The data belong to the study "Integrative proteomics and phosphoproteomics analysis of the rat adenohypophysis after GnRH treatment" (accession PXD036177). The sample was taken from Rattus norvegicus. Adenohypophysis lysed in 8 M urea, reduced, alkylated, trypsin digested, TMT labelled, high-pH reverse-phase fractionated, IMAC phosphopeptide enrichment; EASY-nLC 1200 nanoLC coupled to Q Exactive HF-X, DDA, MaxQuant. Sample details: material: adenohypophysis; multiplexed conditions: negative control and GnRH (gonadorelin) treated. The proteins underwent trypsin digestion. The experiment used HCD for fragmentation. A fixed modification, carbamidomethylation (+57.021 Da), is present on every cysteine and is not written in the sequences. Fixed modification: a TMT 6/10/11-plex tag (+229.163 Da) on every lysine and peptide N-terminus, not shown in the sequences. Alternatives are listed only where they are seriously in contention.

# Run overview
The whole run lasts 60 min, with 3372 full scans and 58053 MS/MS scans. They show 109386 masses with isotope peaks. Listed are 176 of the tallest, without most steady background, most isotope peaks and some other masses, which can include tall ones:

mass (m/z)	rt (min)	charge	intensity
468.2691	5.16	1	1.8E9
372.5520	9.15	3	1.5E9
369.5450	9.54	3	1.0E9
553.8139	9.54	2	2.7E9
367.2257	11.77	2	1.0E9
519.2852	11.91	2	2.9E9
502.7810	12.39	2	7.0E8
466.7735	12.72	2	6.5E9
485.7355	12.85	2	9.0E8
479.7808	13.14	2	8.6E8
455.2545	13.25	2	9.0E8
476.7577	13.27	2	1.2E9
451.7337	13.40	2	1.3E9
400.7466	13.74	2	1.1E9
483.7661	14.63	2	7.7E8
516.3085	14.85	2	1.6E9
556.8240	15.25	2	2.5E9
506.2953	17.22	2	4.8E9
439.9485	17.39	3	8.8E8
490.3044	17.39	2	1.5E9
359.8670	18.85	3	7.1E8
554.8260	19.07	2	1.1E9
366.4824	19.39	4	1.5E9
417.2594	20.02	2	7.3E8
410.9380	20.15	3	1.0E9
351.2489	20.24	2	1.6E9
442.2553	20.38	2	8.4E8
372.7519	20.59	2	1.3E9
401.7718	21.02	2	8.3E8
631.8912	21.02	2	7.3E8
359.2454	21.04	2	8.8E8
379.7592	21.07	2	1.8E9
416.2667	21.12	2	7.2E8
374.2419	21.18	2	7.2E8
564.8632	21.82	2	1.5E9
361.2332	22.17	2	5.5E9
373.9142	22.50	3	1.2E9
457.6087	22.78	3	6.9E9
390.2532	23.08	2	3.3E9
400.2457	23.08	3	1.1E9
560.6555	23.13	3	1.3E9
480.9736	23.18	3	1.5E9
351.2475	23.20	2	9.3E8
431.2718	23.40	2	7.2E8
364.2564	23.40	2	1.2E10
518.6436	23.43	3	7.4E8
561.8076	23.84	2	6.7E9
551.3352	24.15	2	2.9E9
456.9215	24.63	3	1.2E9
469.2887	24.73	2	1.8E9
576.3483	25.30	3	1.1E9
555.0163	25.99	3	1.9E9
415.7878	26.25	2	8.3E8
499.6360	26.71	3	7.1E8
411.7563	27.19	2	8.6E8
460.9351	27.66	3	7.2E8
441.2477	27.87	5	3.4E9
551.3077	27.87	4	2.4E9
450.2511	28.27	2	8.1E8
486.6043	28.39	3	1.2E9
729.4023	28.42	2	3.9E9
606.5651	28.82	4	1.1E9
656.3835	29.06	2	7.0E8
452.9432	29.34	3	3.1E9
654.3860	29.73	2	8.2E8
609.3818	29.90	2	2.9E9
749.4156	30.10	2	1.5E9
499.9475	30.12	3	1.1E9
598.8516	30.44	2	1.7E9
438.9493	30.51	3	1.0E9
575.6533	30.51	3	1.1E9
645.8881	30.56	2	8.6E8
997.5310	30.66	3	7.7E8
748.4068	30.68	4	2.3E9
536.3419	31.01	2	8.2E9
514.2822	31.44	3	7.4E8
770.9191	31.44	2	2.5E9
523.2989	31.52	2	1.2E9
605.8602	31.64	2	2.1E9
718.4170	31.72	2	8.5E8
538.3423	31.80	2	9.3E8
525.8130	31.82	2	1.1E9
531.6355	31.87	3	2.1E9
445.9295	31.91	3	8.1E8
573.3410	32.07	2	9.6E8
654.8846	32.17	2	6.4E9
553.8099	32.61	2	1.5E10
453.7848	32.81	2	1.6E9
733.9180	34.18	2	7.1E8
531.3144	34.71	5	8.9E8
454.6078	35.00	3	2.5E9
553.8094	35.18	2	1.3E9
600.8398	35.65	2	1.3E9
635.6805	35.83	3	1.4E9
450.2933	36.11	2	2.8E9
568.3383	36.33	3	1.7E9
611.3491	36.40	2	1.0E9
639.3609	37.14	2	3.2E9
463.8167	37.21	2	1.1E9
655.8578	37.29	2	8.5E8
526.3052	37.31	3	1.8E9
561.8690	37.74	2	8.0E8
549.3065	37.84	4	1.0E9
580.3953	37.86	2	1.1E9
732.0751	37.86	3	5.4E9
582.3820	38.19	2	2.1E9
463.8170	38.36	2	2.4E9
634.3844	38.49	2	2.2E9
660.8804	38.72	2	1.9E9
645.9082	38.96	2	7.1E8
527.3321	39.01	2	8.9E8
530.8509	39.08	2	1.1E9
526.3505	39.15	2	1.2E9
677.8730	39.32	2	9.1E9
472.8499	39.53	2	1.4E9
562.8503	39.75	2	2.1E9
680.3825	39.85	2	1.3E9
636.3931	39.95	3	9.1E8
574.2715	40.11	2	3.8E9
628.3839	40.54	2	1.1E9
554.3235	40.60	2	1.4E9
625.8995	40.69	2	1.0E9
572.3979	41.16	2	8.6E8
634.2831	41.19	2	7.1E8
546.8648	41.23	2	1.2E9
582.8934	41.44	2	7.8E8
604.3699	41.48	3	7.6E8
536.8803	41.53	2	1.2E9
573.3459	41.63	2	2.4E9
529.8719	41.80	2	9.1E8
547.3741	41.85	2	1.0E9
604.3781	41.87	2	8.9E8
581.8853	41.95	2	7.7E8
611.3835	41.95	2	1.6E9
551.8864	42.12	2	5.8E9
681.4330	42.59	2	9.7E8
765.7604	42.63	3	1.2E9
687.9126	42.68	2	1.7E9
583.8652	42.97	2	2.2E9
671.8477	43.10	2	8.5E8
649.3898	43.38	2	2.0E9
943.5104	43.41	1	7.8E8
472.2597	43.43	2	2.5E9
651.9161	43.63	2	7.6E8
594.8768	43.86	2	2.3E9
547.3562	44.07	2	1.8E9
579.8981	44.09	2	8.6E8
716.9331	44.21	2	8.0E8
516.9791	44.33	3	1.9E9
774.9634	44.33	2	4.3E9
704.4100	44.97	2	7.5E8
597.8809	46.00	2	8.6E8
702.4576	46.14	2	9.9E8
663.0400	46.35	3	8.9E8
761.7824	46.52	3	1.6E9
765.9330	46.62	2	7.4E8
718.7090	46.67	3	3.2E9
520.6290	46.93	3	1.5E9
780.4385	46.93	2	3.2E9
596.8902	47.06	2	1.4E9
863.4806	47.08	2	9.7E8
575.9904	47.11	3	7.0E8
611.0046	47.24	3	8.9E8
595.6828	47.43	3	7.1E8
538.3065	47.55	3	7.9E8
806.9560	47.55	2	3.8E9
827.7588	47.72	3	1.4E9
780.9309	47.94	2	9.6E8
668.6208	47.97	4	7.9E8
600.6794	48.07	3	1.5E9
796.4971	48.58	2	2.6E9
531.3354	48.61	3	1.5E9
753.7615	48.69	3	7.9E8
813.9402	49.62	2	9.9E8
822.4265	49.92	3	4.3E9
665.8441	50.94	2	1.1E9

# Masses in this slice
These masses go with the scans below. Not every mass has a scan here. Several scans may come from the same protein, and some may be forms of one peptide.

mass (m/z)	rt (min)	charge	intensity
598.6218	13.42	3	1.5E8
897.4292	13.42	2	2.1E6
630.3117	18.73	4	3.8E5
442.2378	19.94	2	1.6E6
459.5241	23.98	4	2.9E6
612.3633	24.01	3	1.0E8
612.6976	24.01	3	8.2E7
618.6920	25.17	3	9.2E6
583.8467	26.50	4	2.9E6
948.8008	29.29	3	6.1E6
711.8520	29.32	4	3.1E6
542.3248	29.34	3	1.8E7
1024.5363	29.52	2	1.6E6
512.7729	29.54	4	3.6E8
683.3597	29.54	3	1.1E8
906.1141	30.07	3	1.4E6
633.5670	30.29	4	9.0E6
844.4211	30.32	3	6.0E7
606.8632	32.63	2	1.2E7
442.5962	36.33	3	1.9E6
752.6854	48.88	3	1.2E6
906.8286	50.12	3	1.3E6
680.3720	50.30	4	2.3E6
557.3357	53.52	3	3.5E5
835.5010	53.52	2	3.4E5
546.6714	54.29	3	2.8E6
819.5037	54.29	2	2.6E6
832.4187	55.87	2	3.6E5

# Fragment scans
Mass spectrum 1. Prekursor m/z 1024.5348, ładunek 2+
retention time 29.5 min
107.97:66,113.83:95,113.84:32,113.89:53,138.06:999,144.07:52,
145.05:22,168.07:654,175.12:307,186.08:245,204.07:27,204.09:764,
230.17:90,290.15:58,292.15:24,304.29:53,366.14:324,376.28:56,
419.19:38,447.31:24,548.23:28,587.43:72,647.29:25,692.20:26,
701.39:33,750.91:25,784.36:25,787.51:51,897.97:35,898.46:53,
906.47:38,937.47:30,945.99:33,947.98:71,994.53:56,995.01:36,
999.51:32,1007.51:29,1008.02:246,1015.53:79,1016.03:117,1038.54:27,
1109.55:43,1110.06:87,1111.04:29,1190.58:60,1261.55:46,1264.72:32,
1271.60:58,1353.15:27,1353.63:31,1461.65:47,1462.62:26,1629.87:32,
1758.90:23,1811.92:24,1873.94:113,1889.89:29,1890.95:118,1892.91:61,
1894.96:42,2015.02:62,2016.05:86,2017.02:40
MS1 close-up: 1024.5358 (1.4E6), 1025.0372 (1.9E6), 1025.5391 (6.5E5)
Peptide call: KAESGWFHVEEDR [99%]
Source protein: 17S U2 SnRNP complex component HTATSF1 (Htatsf1, A6KSQ2)
Peak annotations:
y1 175.12
whole tag 230.17
y2 290.15
y3 419.19
y4 548.23
b1 587.43
y5 647.29
b8++ 701.39
b9++ 750.91
y6 784.36
b3 787.51
b12++ 937.47
precursor-H2O++ 1015.53
precursor-NH3++ 1016.03
y10 1261.55
b7 1264.72
y12 1461.65
b10 1629.87
b11 1758.90
b12 1873.94

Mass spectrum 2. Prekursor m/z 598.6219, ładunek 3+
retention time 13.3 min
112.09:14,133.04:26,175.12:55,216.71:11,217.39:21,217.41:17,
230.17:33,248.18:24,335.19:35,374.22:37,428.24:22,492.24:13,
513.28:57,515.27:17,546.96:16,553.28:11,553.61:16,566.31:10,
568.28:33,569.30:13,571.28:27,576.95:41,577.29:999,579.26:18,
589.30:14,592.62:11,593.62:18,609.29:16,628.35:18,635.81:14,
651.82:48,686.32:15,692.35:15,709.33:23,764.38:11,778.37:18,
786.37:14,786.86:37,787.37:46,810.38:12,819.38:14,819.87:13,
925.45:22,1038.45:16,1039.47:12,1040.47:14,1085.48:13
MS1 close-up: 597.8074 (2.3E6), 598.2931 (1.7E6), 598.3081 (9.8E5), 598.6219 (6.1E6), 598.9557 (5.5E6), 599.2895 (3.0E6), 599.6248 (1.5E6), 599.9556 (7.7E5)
Peptide call: M(+15.99)DSICGSERPGPSR [99%]
Source protein: 17S U2 SnRNP complex component HTATSF1 (Htatsf1, A6KSQ2)
Peak annotations:
immonium R-NH3 112.09
immonium C(cam) 133.04
y1 175.12
whole tag 230.17
y6++ 335.19
b2-CH4SO 428.24
b2 492.24
y5 513.28
precursor-CH4SO+++ 577.29
b3 579.26
precursor-H2O+++ 592.62
b4-CH4SO 628.35
y12++ 651.82
b4 692.35
y13++ 709.33
b13++ 810.38
y9-NH3 925.45
y10-NH3 1085.48

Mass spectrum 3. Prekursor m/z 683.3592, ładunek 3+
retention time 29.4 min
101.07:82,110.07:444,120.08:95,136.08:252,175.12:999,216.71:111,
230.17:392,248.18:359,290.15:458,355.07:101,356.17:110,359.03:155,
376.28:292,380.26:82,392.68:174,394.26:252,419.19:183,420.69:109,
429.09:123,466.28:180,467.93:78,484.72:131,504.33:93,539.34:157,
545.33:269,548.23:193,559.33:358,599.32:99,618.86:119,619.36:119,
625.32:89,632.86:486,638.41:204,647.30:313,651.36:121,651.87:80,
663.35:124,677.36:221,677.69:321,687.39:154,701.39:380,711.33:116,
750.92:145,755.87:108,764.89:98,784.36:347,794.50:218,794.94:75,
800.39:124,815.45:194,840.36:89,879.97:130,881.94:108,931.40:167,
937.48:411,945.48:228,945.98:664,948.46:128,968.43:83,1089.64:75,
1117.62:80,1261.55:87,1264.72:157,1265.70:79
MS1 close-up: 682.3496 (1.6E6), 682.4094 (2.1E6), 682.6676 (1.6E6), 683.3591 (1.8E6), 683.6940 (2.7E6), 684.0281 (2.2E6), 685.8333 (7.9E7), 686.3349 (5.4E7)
The same neutral mass as scan 1, in a different charge state and at about the same time. Shared peaks include that scan's b12++, y1, y2, y3, y4, y5, y6 and y10.
Peptide call: KAESGWFHVEEDR [99%]
Source protein: 17S U2 SnRNP complex component HTATSF1 (Htatsf1, A6KSQ2)
Peak annotations:
immonium H 110.07
immonium F 120.08
y1 175.12
whole tag 230.17
y2 290.15
y6++ 392.68
b3++ 394.26
y3 419.19
b5++ 466.28
y4 548.23
b6++ 559.33
b7++ 632.86
y5 647.30
precursor-H2O+++ 677.36
precursor-NH3+++ 677.69
b8++ 701.39
b9++ 750.92
y6 784.36
b10++ 815.45
b11++ 879.97
b12++ 937.48
y10 1261.55
b7 1264.72

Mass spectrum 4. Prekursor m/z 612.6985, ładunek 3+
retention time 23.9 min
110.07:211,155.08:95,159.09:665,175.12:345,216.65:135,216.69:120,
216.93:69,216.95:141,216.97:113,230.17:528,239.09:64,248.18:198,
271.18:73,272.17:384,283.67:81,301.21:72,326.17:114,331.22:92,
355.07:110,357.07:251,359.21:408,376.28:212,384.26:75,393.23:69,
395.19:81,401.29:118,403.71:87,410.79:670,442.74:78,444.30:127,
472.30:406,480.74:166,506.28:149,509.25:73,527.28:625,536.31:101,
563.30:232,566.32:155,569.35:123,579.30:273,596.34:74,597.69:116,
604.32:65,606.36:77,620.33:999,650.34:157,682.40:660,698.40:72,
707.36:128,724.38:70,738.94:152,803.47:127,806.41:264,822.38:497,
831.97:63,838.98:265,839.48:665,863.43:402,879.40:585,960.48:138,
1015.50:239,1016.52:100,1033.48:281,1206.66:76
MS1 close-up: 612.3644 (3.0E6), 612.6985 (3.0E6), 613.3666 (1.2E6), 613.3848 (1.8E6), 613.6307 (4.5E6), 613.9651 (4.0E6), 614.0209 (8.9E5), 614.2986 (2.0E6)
Peptide call: EIPETTDSKK via the M+1 peak [99%]
Source protein: 17S U2 SnRNP complex component HTATSF1 (Htatsf1, A6KSQ2)
Peak annotations:
whole tag 230.17
a1 331.22
b1 359.21
y1 376.28
y3++ 410.79
a2 444.30
b2 472.30
b3 569.35
precursor-H2O+++ 606.36
y8++ 682.40
b4 698.40
y9++ 738.94
b7 1015.50

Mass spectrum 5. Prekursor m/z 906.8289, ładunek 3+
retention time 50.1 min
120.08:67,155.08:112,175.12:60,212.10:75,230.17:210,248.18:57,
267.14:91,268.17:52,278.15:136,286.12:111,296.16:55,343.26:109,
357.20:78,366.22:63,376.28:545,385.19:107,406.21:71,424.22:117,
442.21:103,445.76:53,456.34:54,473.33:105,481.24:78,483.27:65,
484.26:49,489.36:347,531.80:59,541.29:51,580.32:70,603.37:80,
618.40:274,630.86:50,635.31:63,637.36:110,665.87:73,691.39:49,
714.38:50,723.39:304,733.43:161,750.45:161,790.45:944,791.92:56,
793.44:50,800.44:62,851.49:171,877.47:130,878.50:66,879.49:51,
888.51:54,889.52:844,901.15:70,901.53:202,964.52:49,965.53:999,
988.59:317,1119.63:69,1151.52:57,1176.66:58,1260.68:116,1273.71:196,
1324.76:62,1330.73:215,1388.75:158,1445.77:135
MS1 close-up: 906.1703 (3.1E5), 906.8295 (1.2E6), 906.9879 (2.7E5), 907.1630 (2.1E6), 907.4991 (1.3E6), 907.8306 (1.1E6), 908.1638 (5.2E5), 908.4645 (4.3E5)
Peptide call: IM(+15.99)LFTGGPPTQGPGMVVGDELK [99%]
Source protein: Protein transport protein SEC23 (Sec23b, A0A8I5ZKS5)
Peak annotations:
immonium F 120.08
internal GP 155.08
internal GGP 212.10
whole tag 230.17
internal PPT-H2O 278.15
internal PGM 286.12
internal PPT 296.16
b1 343.26
y1 376.28
internal PGMV 385.19
internal PPTQ 424.22
internal PPTQG 481.24
internal PGMVV 484.26
y2 489.36
y9-NH3++ 580.32
b3 603.37
y3 618.40
y10++ 637.36
y11++ 665.87
y4 733.43
b4 750.45
y5 790.45
b5 851.49
y15++ 877.47
y6 889.52
precursor-NH3+++ 901.15
b7-CH4SO 901.53
b7 965.53
y7 988.59
y8 1119.63
y9 1176.66
b10 1260.68
y10 1273.71
b11-CH4SO 1324.76
y11 1330.73
b11 1388.75
b12 1445.77

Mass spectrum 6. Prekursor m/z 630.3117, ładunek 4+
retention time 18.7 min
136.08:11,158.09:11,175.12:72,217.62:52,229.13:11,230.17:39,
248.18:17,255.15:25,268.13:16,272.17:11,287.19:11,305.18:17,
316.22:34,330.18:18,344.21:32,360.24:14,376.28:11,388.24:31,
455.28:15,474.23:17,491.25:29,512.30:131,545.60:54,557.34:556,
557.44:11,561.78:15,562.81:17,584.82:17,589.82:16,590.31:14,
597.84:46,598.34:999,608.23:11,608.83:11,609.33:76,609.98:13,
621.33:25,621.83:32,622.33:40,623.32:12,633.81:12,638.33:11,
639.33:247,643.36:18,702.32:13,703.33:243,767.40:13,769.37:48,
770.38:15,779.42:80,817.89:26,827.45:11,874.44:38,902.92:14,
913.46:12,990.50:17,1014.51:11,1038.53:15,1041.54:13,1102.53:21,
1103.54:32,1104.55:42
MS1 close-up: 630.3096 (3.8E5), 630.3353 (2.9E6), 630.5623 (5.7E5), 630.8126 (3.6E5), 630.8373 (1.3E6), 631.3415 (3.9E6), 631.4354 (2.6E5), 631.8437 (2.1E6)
Peptide call: no reliable match

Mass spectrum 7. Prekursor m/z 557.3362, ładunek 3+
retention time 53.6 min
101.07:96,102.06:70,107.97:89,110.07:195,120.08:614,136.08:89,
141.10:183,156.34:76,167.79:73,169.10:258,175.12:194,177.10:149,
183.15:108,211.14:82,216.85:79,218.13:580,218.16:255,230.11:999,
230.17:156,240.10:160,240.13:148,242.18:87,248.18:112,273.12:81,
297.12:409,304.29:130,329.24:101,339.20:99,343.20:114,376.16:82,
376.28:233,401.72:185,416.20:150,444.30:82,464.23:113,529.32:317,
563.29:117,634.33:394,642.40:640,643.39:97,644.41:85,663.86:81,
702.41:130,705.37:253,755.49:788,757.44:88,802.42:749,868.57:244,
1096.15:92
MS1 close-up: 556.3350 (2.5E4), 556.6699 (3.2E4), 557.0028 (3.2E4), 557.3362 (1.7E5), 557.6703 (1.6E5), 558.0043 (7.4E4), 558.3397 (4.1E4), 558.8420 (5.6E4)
Peptide call: VAELLLPAAVAW(+31.99)R [90%]
Source protein: Queuosine 5'-phosphate N-glycosylase/hydrolase (Qng1, A6KAK3)
Peak annotations:
immonium E 102.06
y1 175.12
whole tag 230.17
internal PAA 240.13
b1 329.24
internal PAAV 339.20
y2-NH3 376.16
y7++ 401.72
y3 464.23
b3 529.32
y4 563.29
y5 634.33
b4 642.40
y6 705.37
b5 755.49
y7 802.42
b6 868.57

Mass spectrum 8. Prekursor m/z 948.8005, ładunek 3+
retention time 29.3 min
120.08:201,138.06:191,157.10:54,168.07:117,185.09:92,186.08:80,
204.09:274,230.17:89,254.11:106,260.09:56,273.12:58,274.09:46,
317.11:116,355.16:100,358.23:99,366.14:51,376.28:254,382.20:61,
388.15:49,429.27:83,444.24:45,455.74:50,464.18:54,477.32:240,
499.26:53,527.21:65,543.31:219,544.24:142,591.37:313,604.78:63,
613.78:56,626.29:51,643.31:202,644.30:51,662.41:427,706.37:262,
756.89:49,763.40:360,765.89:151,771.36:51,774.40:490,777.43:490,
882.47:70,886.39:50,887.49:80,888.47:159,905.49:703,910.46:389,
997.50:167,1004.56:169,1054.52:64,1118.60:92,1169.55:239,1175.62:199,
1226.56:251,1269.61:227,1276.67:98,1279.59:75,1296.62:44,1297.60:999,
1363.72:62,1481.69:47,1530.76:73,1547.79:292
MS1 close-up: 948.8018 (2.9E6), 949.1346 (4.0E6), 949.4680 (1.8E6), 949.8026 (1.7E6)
Peptide call: QANYGFSGDGAPSSTGNVQDANTK [99%]
Source protein: 17S U2 SnRNP complex component HTATSF1 (Htatsf1, A6KSQ2)
Peak annotations:
immonium F 120.08
internal PS-CO 157.10
internal PS 185.09
whole tag 230.17
internal SGD 260.09
internal TGN 273.12
internal SGDG 317.11
b1 358.23
y1 376.28
b2 429.27
y6-H2O++ 444.24
y2 477.32
b3 543.31
internal PSSTGN 544.24
y3 591.37
y4 662.41
b4 706.37
b5 763.40
y13-NH3++ 765.89
y13++ 774.40
y5 777.43
a6 882.47
y6-NH3 888.47
y6 905.49
b6 910.46
b7 997.50
y7 1004.56
b8 1054.52
y8 1118.60
b9 1169.55
y9 1175.62
b10 1226.56
a11 1269.61
y10 1276.67
b11-H2O 1279.59
b11 1297.60
b13 1481.69
y13-NH3 1530.76
y13 1547.79

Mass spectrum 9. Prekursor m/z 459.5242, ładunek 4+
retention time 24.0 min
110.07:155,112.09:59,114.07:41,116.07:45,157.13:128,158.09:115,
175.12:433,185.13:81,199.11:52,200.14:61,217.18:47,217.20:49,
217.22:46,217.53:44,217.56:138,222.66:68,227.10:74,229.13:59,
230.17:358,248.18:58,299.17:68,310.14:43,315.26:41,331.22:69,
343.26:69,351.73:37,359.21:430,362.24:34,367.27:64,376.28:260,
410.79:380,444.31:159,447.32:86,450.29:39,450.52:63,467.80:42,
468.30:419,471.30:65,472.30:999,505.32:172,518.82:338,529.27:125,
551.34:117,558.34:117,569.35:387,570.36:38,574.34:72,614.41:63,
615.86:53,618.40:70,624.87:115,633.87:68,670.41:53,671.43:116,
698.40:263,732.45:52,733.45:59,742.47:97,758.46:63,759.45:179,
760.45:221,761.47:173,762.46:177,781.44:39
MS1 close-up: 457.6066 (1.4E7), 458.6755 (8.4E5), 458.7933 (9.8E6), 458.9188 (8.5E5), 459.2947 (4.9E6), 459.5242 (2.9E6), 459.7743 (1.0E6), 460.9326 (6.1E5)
Peptide call: EIPETTDSKK [99%]
Source protein: 17S U2 SnRNP complex component HTATSF1 (Htatsf1, A6KSQ2)
Peak annotations:
internal PE-CO 199.11
internal PE 227.10
whole tag 230.17
a1 331.22
b1 359.21
y2++ 367.27
y1 376.28
y3++ 410.79
a2 444.31
y4++ 468.30
b2 472.30
y5++ 518.82
b3-H2O 551.34
b3 569.35
y7-H2O++ 624.87
y7++ 633.87
b4 698.40
b5-H2O 781.44

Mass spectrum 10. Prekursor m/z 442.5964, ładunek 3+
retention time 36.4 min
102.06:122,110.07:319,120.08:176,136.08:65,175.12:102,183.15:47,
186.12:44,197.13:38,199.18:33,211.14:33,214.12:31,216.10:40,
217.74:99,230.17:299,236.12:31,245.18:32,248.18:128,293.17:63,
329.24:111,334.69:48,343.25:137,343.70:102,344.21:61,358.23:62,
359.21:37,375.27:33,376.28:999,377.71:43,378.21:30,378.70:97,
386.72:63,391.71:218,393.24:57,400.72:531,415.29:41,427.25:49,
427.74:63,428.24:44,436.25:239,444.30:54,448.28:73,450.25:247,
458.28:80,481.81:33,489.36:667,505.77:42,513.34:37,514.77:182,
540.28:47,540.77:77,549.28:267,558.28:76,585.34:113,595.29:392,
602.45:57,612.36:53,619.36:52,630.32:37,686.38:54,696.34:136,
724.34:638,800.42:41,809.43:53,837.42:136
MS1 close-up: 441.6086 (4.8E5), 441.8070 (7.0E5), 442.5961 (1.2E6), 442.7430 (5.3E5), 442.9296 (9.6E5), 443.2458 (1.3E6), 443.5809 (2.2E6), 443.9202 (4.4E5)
Peptide call: YSDELLK [95%]
Source protein: Queuosine 5'-phosphate N-glycosylase/hydrolase (Qng1, A6KAK3)
Peak annotations:
immonium E 102.06
immonium Y 136.08
whole tag 230.17
y2++ 245.18
y1 376.28
b1 393.24
y2 489.36
b3 595.29
y3 602.45
a4 696.34
b4 724.34
a5 809.43
b5 837.42

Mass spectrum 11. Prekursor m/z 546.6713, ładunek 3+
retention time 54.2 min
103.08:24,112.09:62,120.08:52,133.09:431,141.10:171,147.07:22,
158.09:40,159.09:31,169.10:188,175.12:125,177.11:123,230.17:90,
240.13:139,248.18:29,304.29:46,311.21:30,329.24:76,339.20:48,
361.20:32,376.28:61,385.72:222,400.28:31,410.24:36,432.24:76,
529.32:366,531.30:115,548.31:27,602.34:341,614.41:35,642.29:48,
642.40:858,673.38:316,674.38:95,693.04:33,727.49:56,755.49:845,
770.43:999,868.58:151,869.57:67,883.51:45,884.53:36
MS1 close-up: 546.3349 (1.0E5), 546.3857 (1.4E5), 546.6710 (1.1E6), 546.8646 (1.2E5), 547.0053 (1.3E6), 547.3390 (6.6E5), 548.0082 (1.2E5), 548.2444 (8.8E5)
Against scan 7, this peptide measures about 31.99 Da lighter. Shared peaks include that scan's b1, b3, b4, b5, b6 and y1. Shifted by that mass: scan 7's y3 to 432.24, y4 to 531.30, y5 to 602.34, y6 to 673.38, y7 to 770.43.
Peptide call: VAELLLPAAVAWR [99%]
Source protein: Queuosine 5'-phosphate N-glycosylase/hydrolase (Qng1, A6KAK3)
Peak annotations:
immonium R-NH3 112.09
internal PA-CO 141.10
y1-NH3 158.09
immonium W 159.09
internal PA 169.10
y1 175.12
whole tag 230.17
internal PAA 240.13
b1 329.24
internal PAAV 339.20
y2 361.20
y7++ 385.72
b2 400.28
internal PAAVA 410.24
y3 432.24
b3 529.32
y4 531.30
y5 602.34
a4 614.41
b4 642.40
y6 673.38
a5 727.49
b5 755.49
y7 770.43
b6 868.58
y8 883.51

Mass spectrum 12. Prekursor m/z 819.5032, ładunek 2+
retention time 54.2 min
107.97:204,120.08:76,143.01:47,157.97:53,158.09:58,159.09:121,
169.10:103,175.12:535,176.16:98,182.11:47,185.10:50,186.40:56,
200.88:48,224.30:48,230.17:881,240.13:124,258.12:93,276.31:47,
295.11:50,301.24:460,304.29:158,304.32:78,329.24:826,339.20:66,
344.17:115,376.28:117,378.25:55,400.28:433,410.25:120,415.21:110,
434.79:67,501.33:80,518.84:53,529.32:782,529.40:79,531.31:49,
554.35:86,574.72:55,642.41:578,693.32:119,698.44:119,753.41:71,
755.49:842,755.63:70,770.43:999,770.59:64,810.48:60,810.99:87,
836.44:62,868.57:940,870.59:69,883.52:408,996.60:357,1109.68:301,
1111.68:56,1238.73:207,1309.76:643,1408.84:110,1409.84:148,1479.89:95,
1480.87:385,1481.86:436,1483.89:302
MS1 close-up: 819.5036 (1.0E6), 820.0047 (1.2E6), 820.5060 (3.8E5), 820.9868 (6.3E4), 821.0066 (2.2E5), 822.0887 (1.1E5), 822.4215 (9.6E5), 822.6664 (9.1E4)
Same neutral mass as scan 11, in a different charge state and at about the same time. Recurring here: that scan's b2, b3, b4, b5, b6, y1, y7 and y8.
Peptide call: VAELLLPAAVAWR [99%]
Source protein: Queuosine 5'-phosphate N-glycosylase/hydrolase (Qng1, A6KAK3)
Peak annotations:
y1-NH3 158.09
immonium W 159.09
internal PA 169.10
y1 175.12
whole tag 230.17
internal PAA 240.13
internal AW 258.12
a1 301.24
b1 329.24
internal PAAV 339.20
y2-NH3 344.17
b2 400.28
y3-NH3 415.21
a3 501.33
b3 529.32
b4 642.41
y7-NH3 753.41
b5 755.49
y7 770.43
precursor-NH3++ 810.99
b6 868.57
y8 883.52
y9 996.60
y10 1109.68
y11 1238.73
y12 1309.76

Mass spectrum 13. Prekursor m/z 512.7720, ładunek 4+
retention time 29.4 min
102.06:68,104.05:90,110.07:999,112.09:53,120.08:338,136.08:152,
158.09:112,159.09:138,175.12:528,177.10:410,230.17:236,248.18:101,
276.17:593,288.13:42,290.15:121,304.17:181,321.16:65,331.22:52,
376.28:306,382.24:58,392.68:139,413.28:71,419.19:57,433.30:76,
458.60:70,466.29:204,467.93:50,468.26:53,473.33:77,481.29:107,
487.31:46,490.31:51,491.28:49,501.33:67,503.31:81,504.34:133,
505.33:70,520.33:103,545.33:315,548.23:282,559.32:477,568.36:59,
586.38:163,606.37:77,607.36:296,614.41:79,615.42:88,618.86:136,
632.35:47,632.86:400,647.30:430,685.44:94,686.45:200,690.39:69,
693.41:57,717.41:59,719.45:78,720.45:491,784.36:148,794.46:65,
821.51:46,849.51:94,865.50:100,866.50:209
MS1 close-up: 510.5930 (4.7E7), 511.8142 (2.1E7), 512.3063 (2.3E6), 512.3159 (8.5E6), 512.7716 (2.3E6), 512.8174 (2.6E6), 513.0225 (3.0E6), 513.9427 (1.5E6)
Same neutral mass as scan 3, in a different charge state and at about the same time. The peaks in common include scan 3's b7++, y1, y2, y3, y4, y5, y6 and y6++.
Peptide call: KAESGWFHVEEDR [99%]
Source protein: 17S U2 SnRNP complex component HTATSF1 (Htatsf1, A6KSQ2)
Peak annotations:
immonium E 102.06
immonium H 110.07
immonium R-NH3 112.09
immonium F 120.08
y1-NH3 158.09
immonium W 159.09
y1 175.12
whole tag 230.17
y2 290.15
y6++ 392.68
y3 419.19
b5++ 466.29
b8+++ 467.93
b8+++ isotope 468.26
y4 548.23
b6++ 559.32
b7++ 632.86
y5 647.30
y6 784.36

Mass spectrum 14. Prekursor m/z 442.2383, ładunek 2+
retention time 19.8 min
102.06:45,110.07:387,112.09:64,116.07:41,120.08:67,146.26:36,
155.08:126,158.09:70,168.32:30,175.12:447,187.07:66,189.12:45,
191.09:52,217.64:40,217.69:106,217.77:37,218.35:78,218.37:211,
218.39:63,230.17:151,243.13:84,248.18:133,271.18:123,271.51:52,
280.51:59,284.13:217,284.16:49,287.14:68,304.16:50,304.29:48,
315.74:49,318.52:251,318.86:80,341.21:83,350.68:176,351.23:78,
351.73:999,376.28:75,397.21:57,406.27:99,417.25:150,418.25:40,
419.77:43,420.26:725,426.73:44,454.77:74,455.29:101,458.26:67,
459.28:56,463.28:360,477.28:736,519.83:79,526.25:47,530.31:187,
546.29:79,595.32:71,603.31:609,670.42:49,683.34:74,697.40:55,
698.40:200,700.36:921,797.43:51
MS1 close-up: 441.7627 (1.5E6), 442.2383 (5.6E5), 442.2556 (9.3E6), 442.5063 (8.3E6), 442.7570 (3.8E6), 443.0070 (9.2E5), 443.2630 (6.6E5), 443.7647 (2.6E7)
Peptide call: unidentified

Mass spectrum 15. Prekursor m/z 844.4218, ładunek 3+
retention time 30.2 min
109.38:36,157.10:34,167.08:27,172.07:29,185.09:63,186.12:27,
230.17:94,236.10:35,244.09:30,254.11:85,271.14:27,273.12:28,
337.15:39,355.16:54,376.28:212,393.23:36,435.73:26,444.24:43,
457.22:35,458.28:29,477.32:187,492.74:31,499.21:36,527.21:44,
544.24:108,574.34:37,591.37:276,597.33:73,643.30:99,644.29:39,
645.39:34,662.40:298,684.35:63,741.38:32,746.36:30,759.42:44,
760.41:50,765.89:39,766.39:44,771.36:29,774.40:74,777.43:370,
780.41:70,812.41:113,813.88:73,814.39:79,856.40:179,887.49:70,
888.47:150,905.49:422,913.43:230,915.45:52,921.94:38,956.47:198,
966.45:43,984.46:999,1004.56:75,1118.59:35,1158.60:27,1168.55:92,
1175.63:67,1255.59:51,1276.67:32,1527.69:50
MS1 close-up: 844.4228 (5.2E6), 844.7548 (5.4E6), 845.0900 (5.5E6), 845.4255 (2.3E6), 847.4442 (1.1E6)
Compared with scan 8, the neutral mass is about 313.14 Da lighter. Recurring here: that scan's y4, y5, y6, y7, y8, y9, y10 and y13++. Shifted by that mass: that scan's b4 to 393.23 (b1 here), b6 to 597.33 (b3 here), b7 to 684.35 (b4 here), b8 to 741.38 (b5 here), b9 to 856.40 (b6 here).
Peptide call: YGFSGDGAPSSTGNVQDANTK [99%]
Source protein: 17S U2 SnRNP complex component HTATSF1 (Htatsf1, A6KSQ2)
Peak annotations:
internal PS-CO 157.10
internal PS-H2O 167.08
internal GN 172.07
internal PS 185.09
whole tag 230.17
internal QD 244.09
internal GNV 271.14
internal TGN 273.12
y1 376.28
b1 393.23
y6-H2O++ 444.24
y2 477.32
internal PSSTGN 544.24
y3-NH3 574.34
y3 591.37
b3 597.33
y4 662.40
b4 684.35
b5 741.38
y5-H2O 759.42
y5-NH3 760.41
y13-NH3++ 765.89
y13-NH3++ isotope 766.39
y13++ 774.40
y5 777.43
b6 856.40
y6-NH3 888.47
y6 905.49
b7 913.43
y17-H2O++ 915.45
a8 956.47
b8-H2O 966.45
b8 984.46
y7 1004.56
y8 1118.59
y9-NH3 1158.60
b10 1168.55
y9 1175.63
b11 1255.59
y10 1276.67
b14 1527.69

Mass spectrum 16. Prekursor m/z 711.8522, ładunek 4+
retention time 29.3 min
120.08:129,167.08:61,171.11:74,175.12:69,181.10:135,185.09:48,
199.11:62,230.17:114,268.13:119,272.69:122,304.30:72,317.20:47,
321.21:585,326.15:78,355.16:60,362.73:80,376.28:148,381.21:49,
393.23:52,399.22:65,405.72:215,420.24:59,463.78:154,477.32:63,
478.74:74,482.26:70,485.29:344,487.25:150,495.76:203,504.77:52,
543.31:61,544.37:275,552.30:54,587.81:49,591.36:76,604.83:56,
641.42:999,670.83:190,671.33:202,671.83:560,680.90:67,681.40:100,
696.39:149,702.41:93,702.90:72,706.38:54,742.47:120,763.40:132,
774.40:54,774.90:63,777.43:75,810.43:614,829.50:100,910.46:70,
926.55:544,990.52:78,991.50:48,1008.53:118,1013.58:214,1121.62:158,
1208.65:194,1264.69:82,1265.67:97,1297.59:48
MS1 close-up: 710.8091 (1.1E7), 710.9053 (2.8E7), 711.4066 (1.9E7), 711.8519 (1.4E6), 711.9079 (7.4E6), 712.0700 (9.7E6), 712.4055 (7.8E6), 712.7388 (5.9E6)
Same neutral mass as scan 8, at another charge and at about the same time. The peaks in common include scan 8's b5, b6, b11, y1, y2, y3, y5 and y13++.
Peptide call: QANYGFSGDGAPSSTGNVQDANTK [90%]
Source protein: 17S U2 SnRNP complex component HTATSF1 (Htatsf1, A6KSQ2)
Peak annotations:
immonium F 120.08
whole tag 230.17
y1 376.28
y2 477.32
b3 543.31
y3 591.36
b4 706.38
b5 763.40
y13++ 774.40
y13++ isotope 774.90
y5 777.43
b6 910.46
b11 1297.59

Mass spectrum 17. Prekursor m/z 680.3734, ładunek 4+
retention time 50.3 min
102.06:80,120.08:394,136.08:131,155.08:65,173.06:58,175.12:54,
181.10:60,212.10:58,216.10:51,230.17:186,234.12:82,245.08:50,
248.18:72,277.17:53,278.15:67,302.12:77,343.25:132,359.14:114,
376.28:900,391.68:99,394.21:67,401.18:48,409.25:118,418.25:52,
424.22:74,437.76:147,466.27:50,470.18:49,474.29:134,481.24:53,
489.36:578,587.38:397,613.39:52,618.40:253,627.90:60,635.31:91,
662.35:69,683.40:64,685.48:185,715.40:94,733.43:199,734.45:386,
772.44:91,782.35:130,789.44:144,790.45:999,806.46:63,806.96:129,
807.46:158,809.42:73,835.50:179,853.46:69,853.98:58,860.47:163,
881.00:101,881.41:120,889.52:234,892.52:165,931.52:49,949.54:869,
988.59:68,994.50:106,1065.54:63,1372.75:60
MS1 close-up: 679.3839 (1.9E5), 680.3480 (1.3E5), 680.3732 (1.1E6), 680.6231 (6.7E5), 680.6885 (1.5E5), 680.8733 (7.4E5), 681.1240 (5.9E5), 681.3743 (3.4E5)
Same neutral mass as scan 5, at another charge and at about the same time. A modification may sit on another residue here, which would move the fragments between the two sites. Shared peaks include that scan's b1, y1, y2, y3, y4, y5, y6 and y7.
Peptide call: IMLFTGGPPTQGPGM(+15.99)VVGDELK [99%]
Source protein: Protein transport protein SEC23 (Sec23b, A0A8I5ZKS5)
Peak annotations:
immonium E 102.06
immonium F 120.08
internal GP 155.08
internal GD 173.06
internal GGP 212.10
internal TGG 216.10
whole tag 230.17
internal DE 245.08
b1 343.25
internal GPGM(+15.99) 359.14
y1 376.28
internal PGM(+15.99)V 401.18
internal PPTQ 424.22
b2 474.29
internal PPTQG 481.24
y2 489.36
b3 587.38
y3 618.40
y4 733.43
b4 734.45
y5-H2O 772.44
y5 790.45
b5 835.50
y6 889.52
b6 892.52
b7-H2O 931.52
b7 949.54
y7 988.59
b11 1372.75

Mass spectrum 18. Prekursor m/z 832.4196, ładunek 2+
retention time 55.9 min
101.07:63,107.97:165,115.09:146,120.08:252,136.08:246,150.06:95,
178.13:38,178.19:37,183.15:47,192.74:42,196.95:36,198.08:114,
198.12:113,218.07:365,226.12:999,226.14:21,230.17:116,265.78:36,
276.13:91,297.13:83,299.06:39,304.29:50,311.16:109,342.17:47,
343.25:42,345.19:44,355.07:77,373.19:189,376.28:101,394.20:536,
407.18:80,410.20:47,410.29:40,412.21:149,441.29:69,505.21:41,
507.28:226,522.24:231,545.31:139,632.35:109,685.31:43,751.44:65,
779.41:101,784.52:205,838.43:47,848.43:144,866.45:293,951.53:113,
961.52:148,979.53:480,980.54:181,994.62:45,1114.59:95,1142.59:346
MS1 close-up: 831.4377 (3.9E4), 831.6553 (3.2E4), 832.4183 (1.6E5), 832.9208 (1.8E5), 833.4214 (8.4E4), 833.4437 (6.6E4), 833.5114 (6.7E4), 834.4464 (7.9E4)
Peptide call: LSDSFSLYPQFM [99%]
Source protein: Protein transport protein SEC23 (Sec23b, A0A8I5ZKS5)
Peak annotations:
immonium Q 101.07
immonium F 120.08
immonium Y 136.08
y1 150.06
whole tag 230.17
y2 297.13
b1 343.25
internal PQF 373.19
y4-NH3 505.21
y4 522.24
b3 545.31
b4 632.35
y5 685.31
b5 779.41
b6-H2O 848.43
b6 866.45
a7 951.53
b7-H2O 961.52
b7 979.53
b8 1142.59

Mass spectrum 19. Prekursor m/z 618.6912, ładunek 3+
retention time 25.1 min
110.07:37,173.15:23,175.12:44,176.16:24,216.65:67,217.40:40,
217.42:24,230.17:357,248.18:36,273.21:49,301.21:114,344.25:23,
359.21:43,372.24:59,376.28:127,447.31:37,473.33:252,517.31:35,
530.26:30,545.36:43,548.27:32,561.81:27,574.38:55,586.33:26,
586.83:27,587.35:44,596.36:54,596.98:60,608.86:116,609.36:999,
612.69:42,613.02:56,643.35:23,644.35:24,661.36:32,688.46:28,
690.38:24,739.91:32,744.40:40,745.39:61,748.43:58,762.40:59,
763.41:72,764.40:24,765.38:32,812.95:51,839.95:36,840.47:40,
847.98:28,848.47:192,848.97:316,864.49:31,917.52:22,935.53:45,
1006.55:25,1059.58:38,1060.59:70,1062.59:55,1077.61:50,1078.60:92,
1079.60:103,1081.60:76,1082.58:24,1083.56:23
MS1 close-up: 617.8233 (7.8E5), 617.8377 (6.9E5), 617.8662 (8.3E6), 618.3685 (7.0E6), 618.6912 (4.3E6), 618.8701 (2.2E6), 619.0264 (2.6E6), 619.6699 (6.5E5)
Peptide call: ENYEKN(+0.98)GLAK [55%]
Source protein: 17S U2 SnRNP complex component HTATSF1 (Htatsf1, A6KSQ2), if the peptide is right
Peak annotations:
whole tag 230.17
b1 359.21
y1 376.28
y2 447.31
y6++ 545.36
b5++ 561.81
precursor-H2O+++ 612.69
precursor-NH3+++ 613.02
y9++ 748.43

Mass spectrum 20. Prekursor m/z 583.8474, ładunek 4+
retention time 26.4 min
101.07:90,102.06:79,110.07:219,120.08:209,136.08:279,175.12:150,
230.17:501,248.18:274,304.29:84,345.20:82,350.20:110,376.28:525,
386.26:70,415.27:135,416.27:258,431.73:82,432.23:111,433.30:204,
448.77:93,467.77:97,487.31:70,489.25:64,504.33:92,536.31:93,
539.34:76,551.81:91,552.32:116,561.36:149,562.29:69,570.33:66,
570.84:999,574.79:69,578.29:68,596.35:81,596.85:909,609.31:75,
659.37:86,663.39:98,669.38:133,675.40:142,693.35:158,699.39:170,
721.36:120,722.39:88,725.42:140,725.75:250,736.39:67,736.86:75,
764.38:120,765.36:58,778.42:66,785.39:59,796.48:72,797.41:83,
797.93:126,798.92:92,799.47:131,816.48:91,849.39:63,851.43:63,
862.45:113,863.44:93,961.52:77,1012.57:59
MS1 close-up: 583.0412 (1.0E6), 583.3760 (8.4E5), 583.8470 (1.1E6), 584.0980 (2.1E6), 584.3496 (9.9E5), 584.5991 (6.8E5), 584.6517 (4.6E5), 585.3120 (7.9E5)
Peptide call: DLVYKDPARPNTQK [90%]
Source protein: Follitropin subunit beta (Fshb, P18427)
Peak annotations:
immonium Q 101.07
immonium Y 136.08
whole tag 230.17
b1 345.20
y1 376.28
y2-NH3 487.31
y2 504.33
b5++ 539.34
y8++ 570.84
b6++ 596.85
y13+++ 663.39
y5 816.48

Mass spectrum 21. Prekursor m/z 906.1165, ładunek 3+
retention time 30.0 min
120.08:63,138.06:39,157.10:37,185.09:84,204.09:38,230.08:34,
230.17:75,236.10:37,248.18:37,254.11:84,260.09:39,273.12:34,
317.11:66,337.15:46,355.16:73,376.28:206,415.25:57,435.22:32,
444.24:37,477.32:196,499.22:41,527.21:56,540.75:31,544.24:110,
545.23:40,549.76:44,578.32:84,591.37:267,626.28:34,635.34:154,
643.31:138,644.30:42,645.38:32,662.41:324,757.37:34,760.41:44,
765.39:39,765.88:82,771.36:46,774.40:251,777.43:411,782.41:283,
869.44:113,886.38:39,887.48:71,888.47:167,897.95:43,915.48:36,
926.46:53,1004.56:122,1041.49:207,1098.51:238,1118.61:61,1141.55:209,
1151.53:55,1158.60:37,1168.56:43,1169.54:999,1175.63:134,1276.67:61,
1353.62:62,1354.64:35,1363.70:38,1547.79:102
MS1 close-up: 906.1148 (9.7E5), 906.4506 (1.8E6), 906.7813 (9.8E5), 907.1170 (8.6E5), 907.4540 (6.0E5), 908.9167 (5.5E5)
Against scan 8, the neutral mass is about 128.05 Da lighter. The peaks in common include that scan's y4, y5, y7, y8, y9, y10, y13 and y13++. Moved by the same mass: that scan's b3 to 415.25 (b2 here), b4 to 578.32 (b3 here), b5 to 635.34 (b4 here), b6 to 782.41 (b5 here), b7 to 869.44 (b6 here).
Peptide call: ANYGFSGDGAPSSTGNVQDANTK [99%]
Source protein: 17S U2 SnRNP complex component HTATSF1 (Htatsf1, A6KSQ2)
Peak annotations:
immonium F 120.08
internal PS-CO 157.10
internal PS 185.09
internal GDG 230.08
whole tag 230.17
internal SGD 260.09
internal TGN 273.12
internal SGDG 317.11
y1 376.28
b2 415.25
y6-H2O++ 444.24
y2 477.32
internal PSSTGN 544.24
b3 578.32
y3 591.37
b4 635.34
y4-NH3 645.38
y4 662.41
y5-NH3 760.41
y13-NH3++ 765.88
y13++ 774.40
y5 777.43
b5 782.41
b6 869.44
y6-H2O 887.48
y6-NH3 888.47
b7 926.46
y7 1004.56
b8 1041.49
b9 1098.51
y8 1118.61
a10 1141.55
y21++ 1151.53
y9-NH3 1158.60
b10 1169.54
y9 1175.63
y10 1276.67
y11 1363.70
y13 1547.79

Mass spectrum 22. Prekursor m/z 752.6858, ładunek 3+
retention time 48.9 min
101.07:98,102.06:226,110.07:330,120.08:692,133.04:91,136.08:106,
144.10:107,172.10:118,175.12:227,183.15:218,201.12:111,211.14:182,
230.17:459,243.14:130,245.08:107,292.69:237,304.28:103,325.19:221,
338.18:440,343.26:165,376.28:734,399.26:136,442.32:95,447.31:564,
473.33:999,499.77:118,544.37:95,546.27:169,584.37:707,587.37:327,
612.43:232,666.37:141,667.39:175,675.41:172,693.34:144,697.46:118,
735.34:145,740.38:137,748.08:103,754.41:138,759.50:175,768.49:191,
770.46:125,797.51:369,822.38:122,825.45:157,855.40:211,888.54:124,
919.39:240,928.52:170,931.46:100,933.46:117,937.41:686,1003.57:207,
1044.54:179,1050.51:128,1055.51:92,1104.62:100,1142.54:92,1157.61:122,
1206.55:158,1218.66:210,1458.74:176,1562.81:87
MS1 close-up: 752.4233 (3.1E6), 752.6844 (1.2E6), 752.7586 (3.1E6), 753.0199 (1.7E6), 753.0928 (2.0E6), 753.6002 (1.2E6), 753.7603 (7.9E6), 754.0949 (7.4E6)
Peptide call: GDGSFEDISSITM(+15.99)FADYR [90%]
Source protein: Queuosine 5'-phosphate N-glycosylase/hydrolase (Qng1, A6KAK3)
Peak annotations:
immonium E 102.06
immonium F 120.08
immonium Y 136.08
y1 175.12
whole tag 230.17
y2 338.18
b4 546.27
b5 693.34
b6 822.38
y7-CH4SO 855.40
y7 919.39
b7 937.41
b8 1050.51
y9-CH4SO 1055.51
y10-CH4SO 1142.54
y10 1206.55

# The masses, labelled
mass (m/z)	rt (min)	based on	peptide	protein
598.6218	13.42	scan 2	M(+15.99)DSICGSERPGPSR	Htatsf1
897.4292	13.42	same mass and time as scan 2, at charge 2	M(+15.99)DSICGSERPGPSR	Htatsf1
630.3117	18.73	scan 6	unknown	-
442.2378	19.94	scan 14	unknown	-
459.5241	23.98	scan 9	EIPETTDSKK	Htatsf1
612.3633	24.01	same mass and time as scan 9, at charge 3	EIPETTDSKK	Htatsf1
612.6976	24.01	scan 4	EIPETTDSKK via the M+1 peak	Htatsf1
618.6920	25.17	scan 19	ENYEKN(+0.98)GLAK (uncertain)	Htatsf1, if the peptide is right
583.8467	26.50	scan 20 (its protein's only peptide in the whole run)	DLVYKDPARPNTQK	Fshb (rests on one peptide)
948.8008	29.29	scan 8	QANYGFSGDGAPSSTGNVQDANTK	Htatsf1
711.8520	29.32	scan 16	QANYGFSGDGAPSSTGNVQDANTK	Htatsf1
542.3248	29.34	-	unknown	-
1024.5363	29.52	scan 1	KAESGWFHVEEDR	Htatsf1
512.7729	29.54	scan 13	KAESGWFHVEEDR	Htatsf1
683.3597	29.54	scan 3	KAESGWFHVEEDR	Htatsf1
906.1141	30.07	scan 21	ANYGFSGDGAPSSTGNVQDANTK	Htatsf1
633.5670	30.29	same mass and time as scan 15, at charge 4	YGFSGDGAPSSTGNVQDANTK	Htatsf1
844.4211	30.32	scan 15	YGFSGDGAPSSTGNVQDANTK	Htatsf1
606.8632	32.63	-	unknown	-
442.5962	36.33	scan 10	YSDELLK	Qng1
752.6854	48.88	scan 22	GDGSFEDISSITM(+15.99)FADYR	Qng1
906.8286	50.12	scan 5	IM(+15.99)LFTGGPPTQGPGMVVGDELK	Sec23b
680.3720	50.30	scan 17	IMLFTGGPPTQGPGM(+15.99)VVGDELK	Sec23b
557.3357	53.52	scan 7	VAELLLPAAVAW(+31.99)R	Qng1
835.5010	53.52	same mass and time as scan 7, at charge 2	VAELLLPAAVAW(+31.99)R	Qng1
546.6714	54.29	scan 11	VAELLLPAAVAWR	Qng1
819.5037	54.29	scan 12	VAELLLPAAVAWR	Qng1
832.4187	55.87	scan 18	LSDSFSLYPQFM	Sec23b

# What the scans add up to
- Scans 1, 2, 3, 4, 8, 9, 13, 15, 16 and 21: 6 peptides of 17S U2 SnRNP complex component HTATSF1 (Htatsf1, A6KSQ2). These scans cover residues 72-95, 104-113, 119-131 and 385-398 of its 776 residues. Scan 19 may belong here too.
- Scans 5, 17 and 18: 2 peptides of Protein transport protein SEC23 (Sec23b, A0A8I5ZKS5). These scans cover residues 288-309 and 572-583 of its 767 residues.
- Scans 7, 10, 11, 12 and 22: 3 peptides of Queuosine 5'-phosphate N-glycosylase/hydrolase (Qng1, A6KAK3). These scans cover residues 33-45, 224-241 and 254-260 of its 341 residues.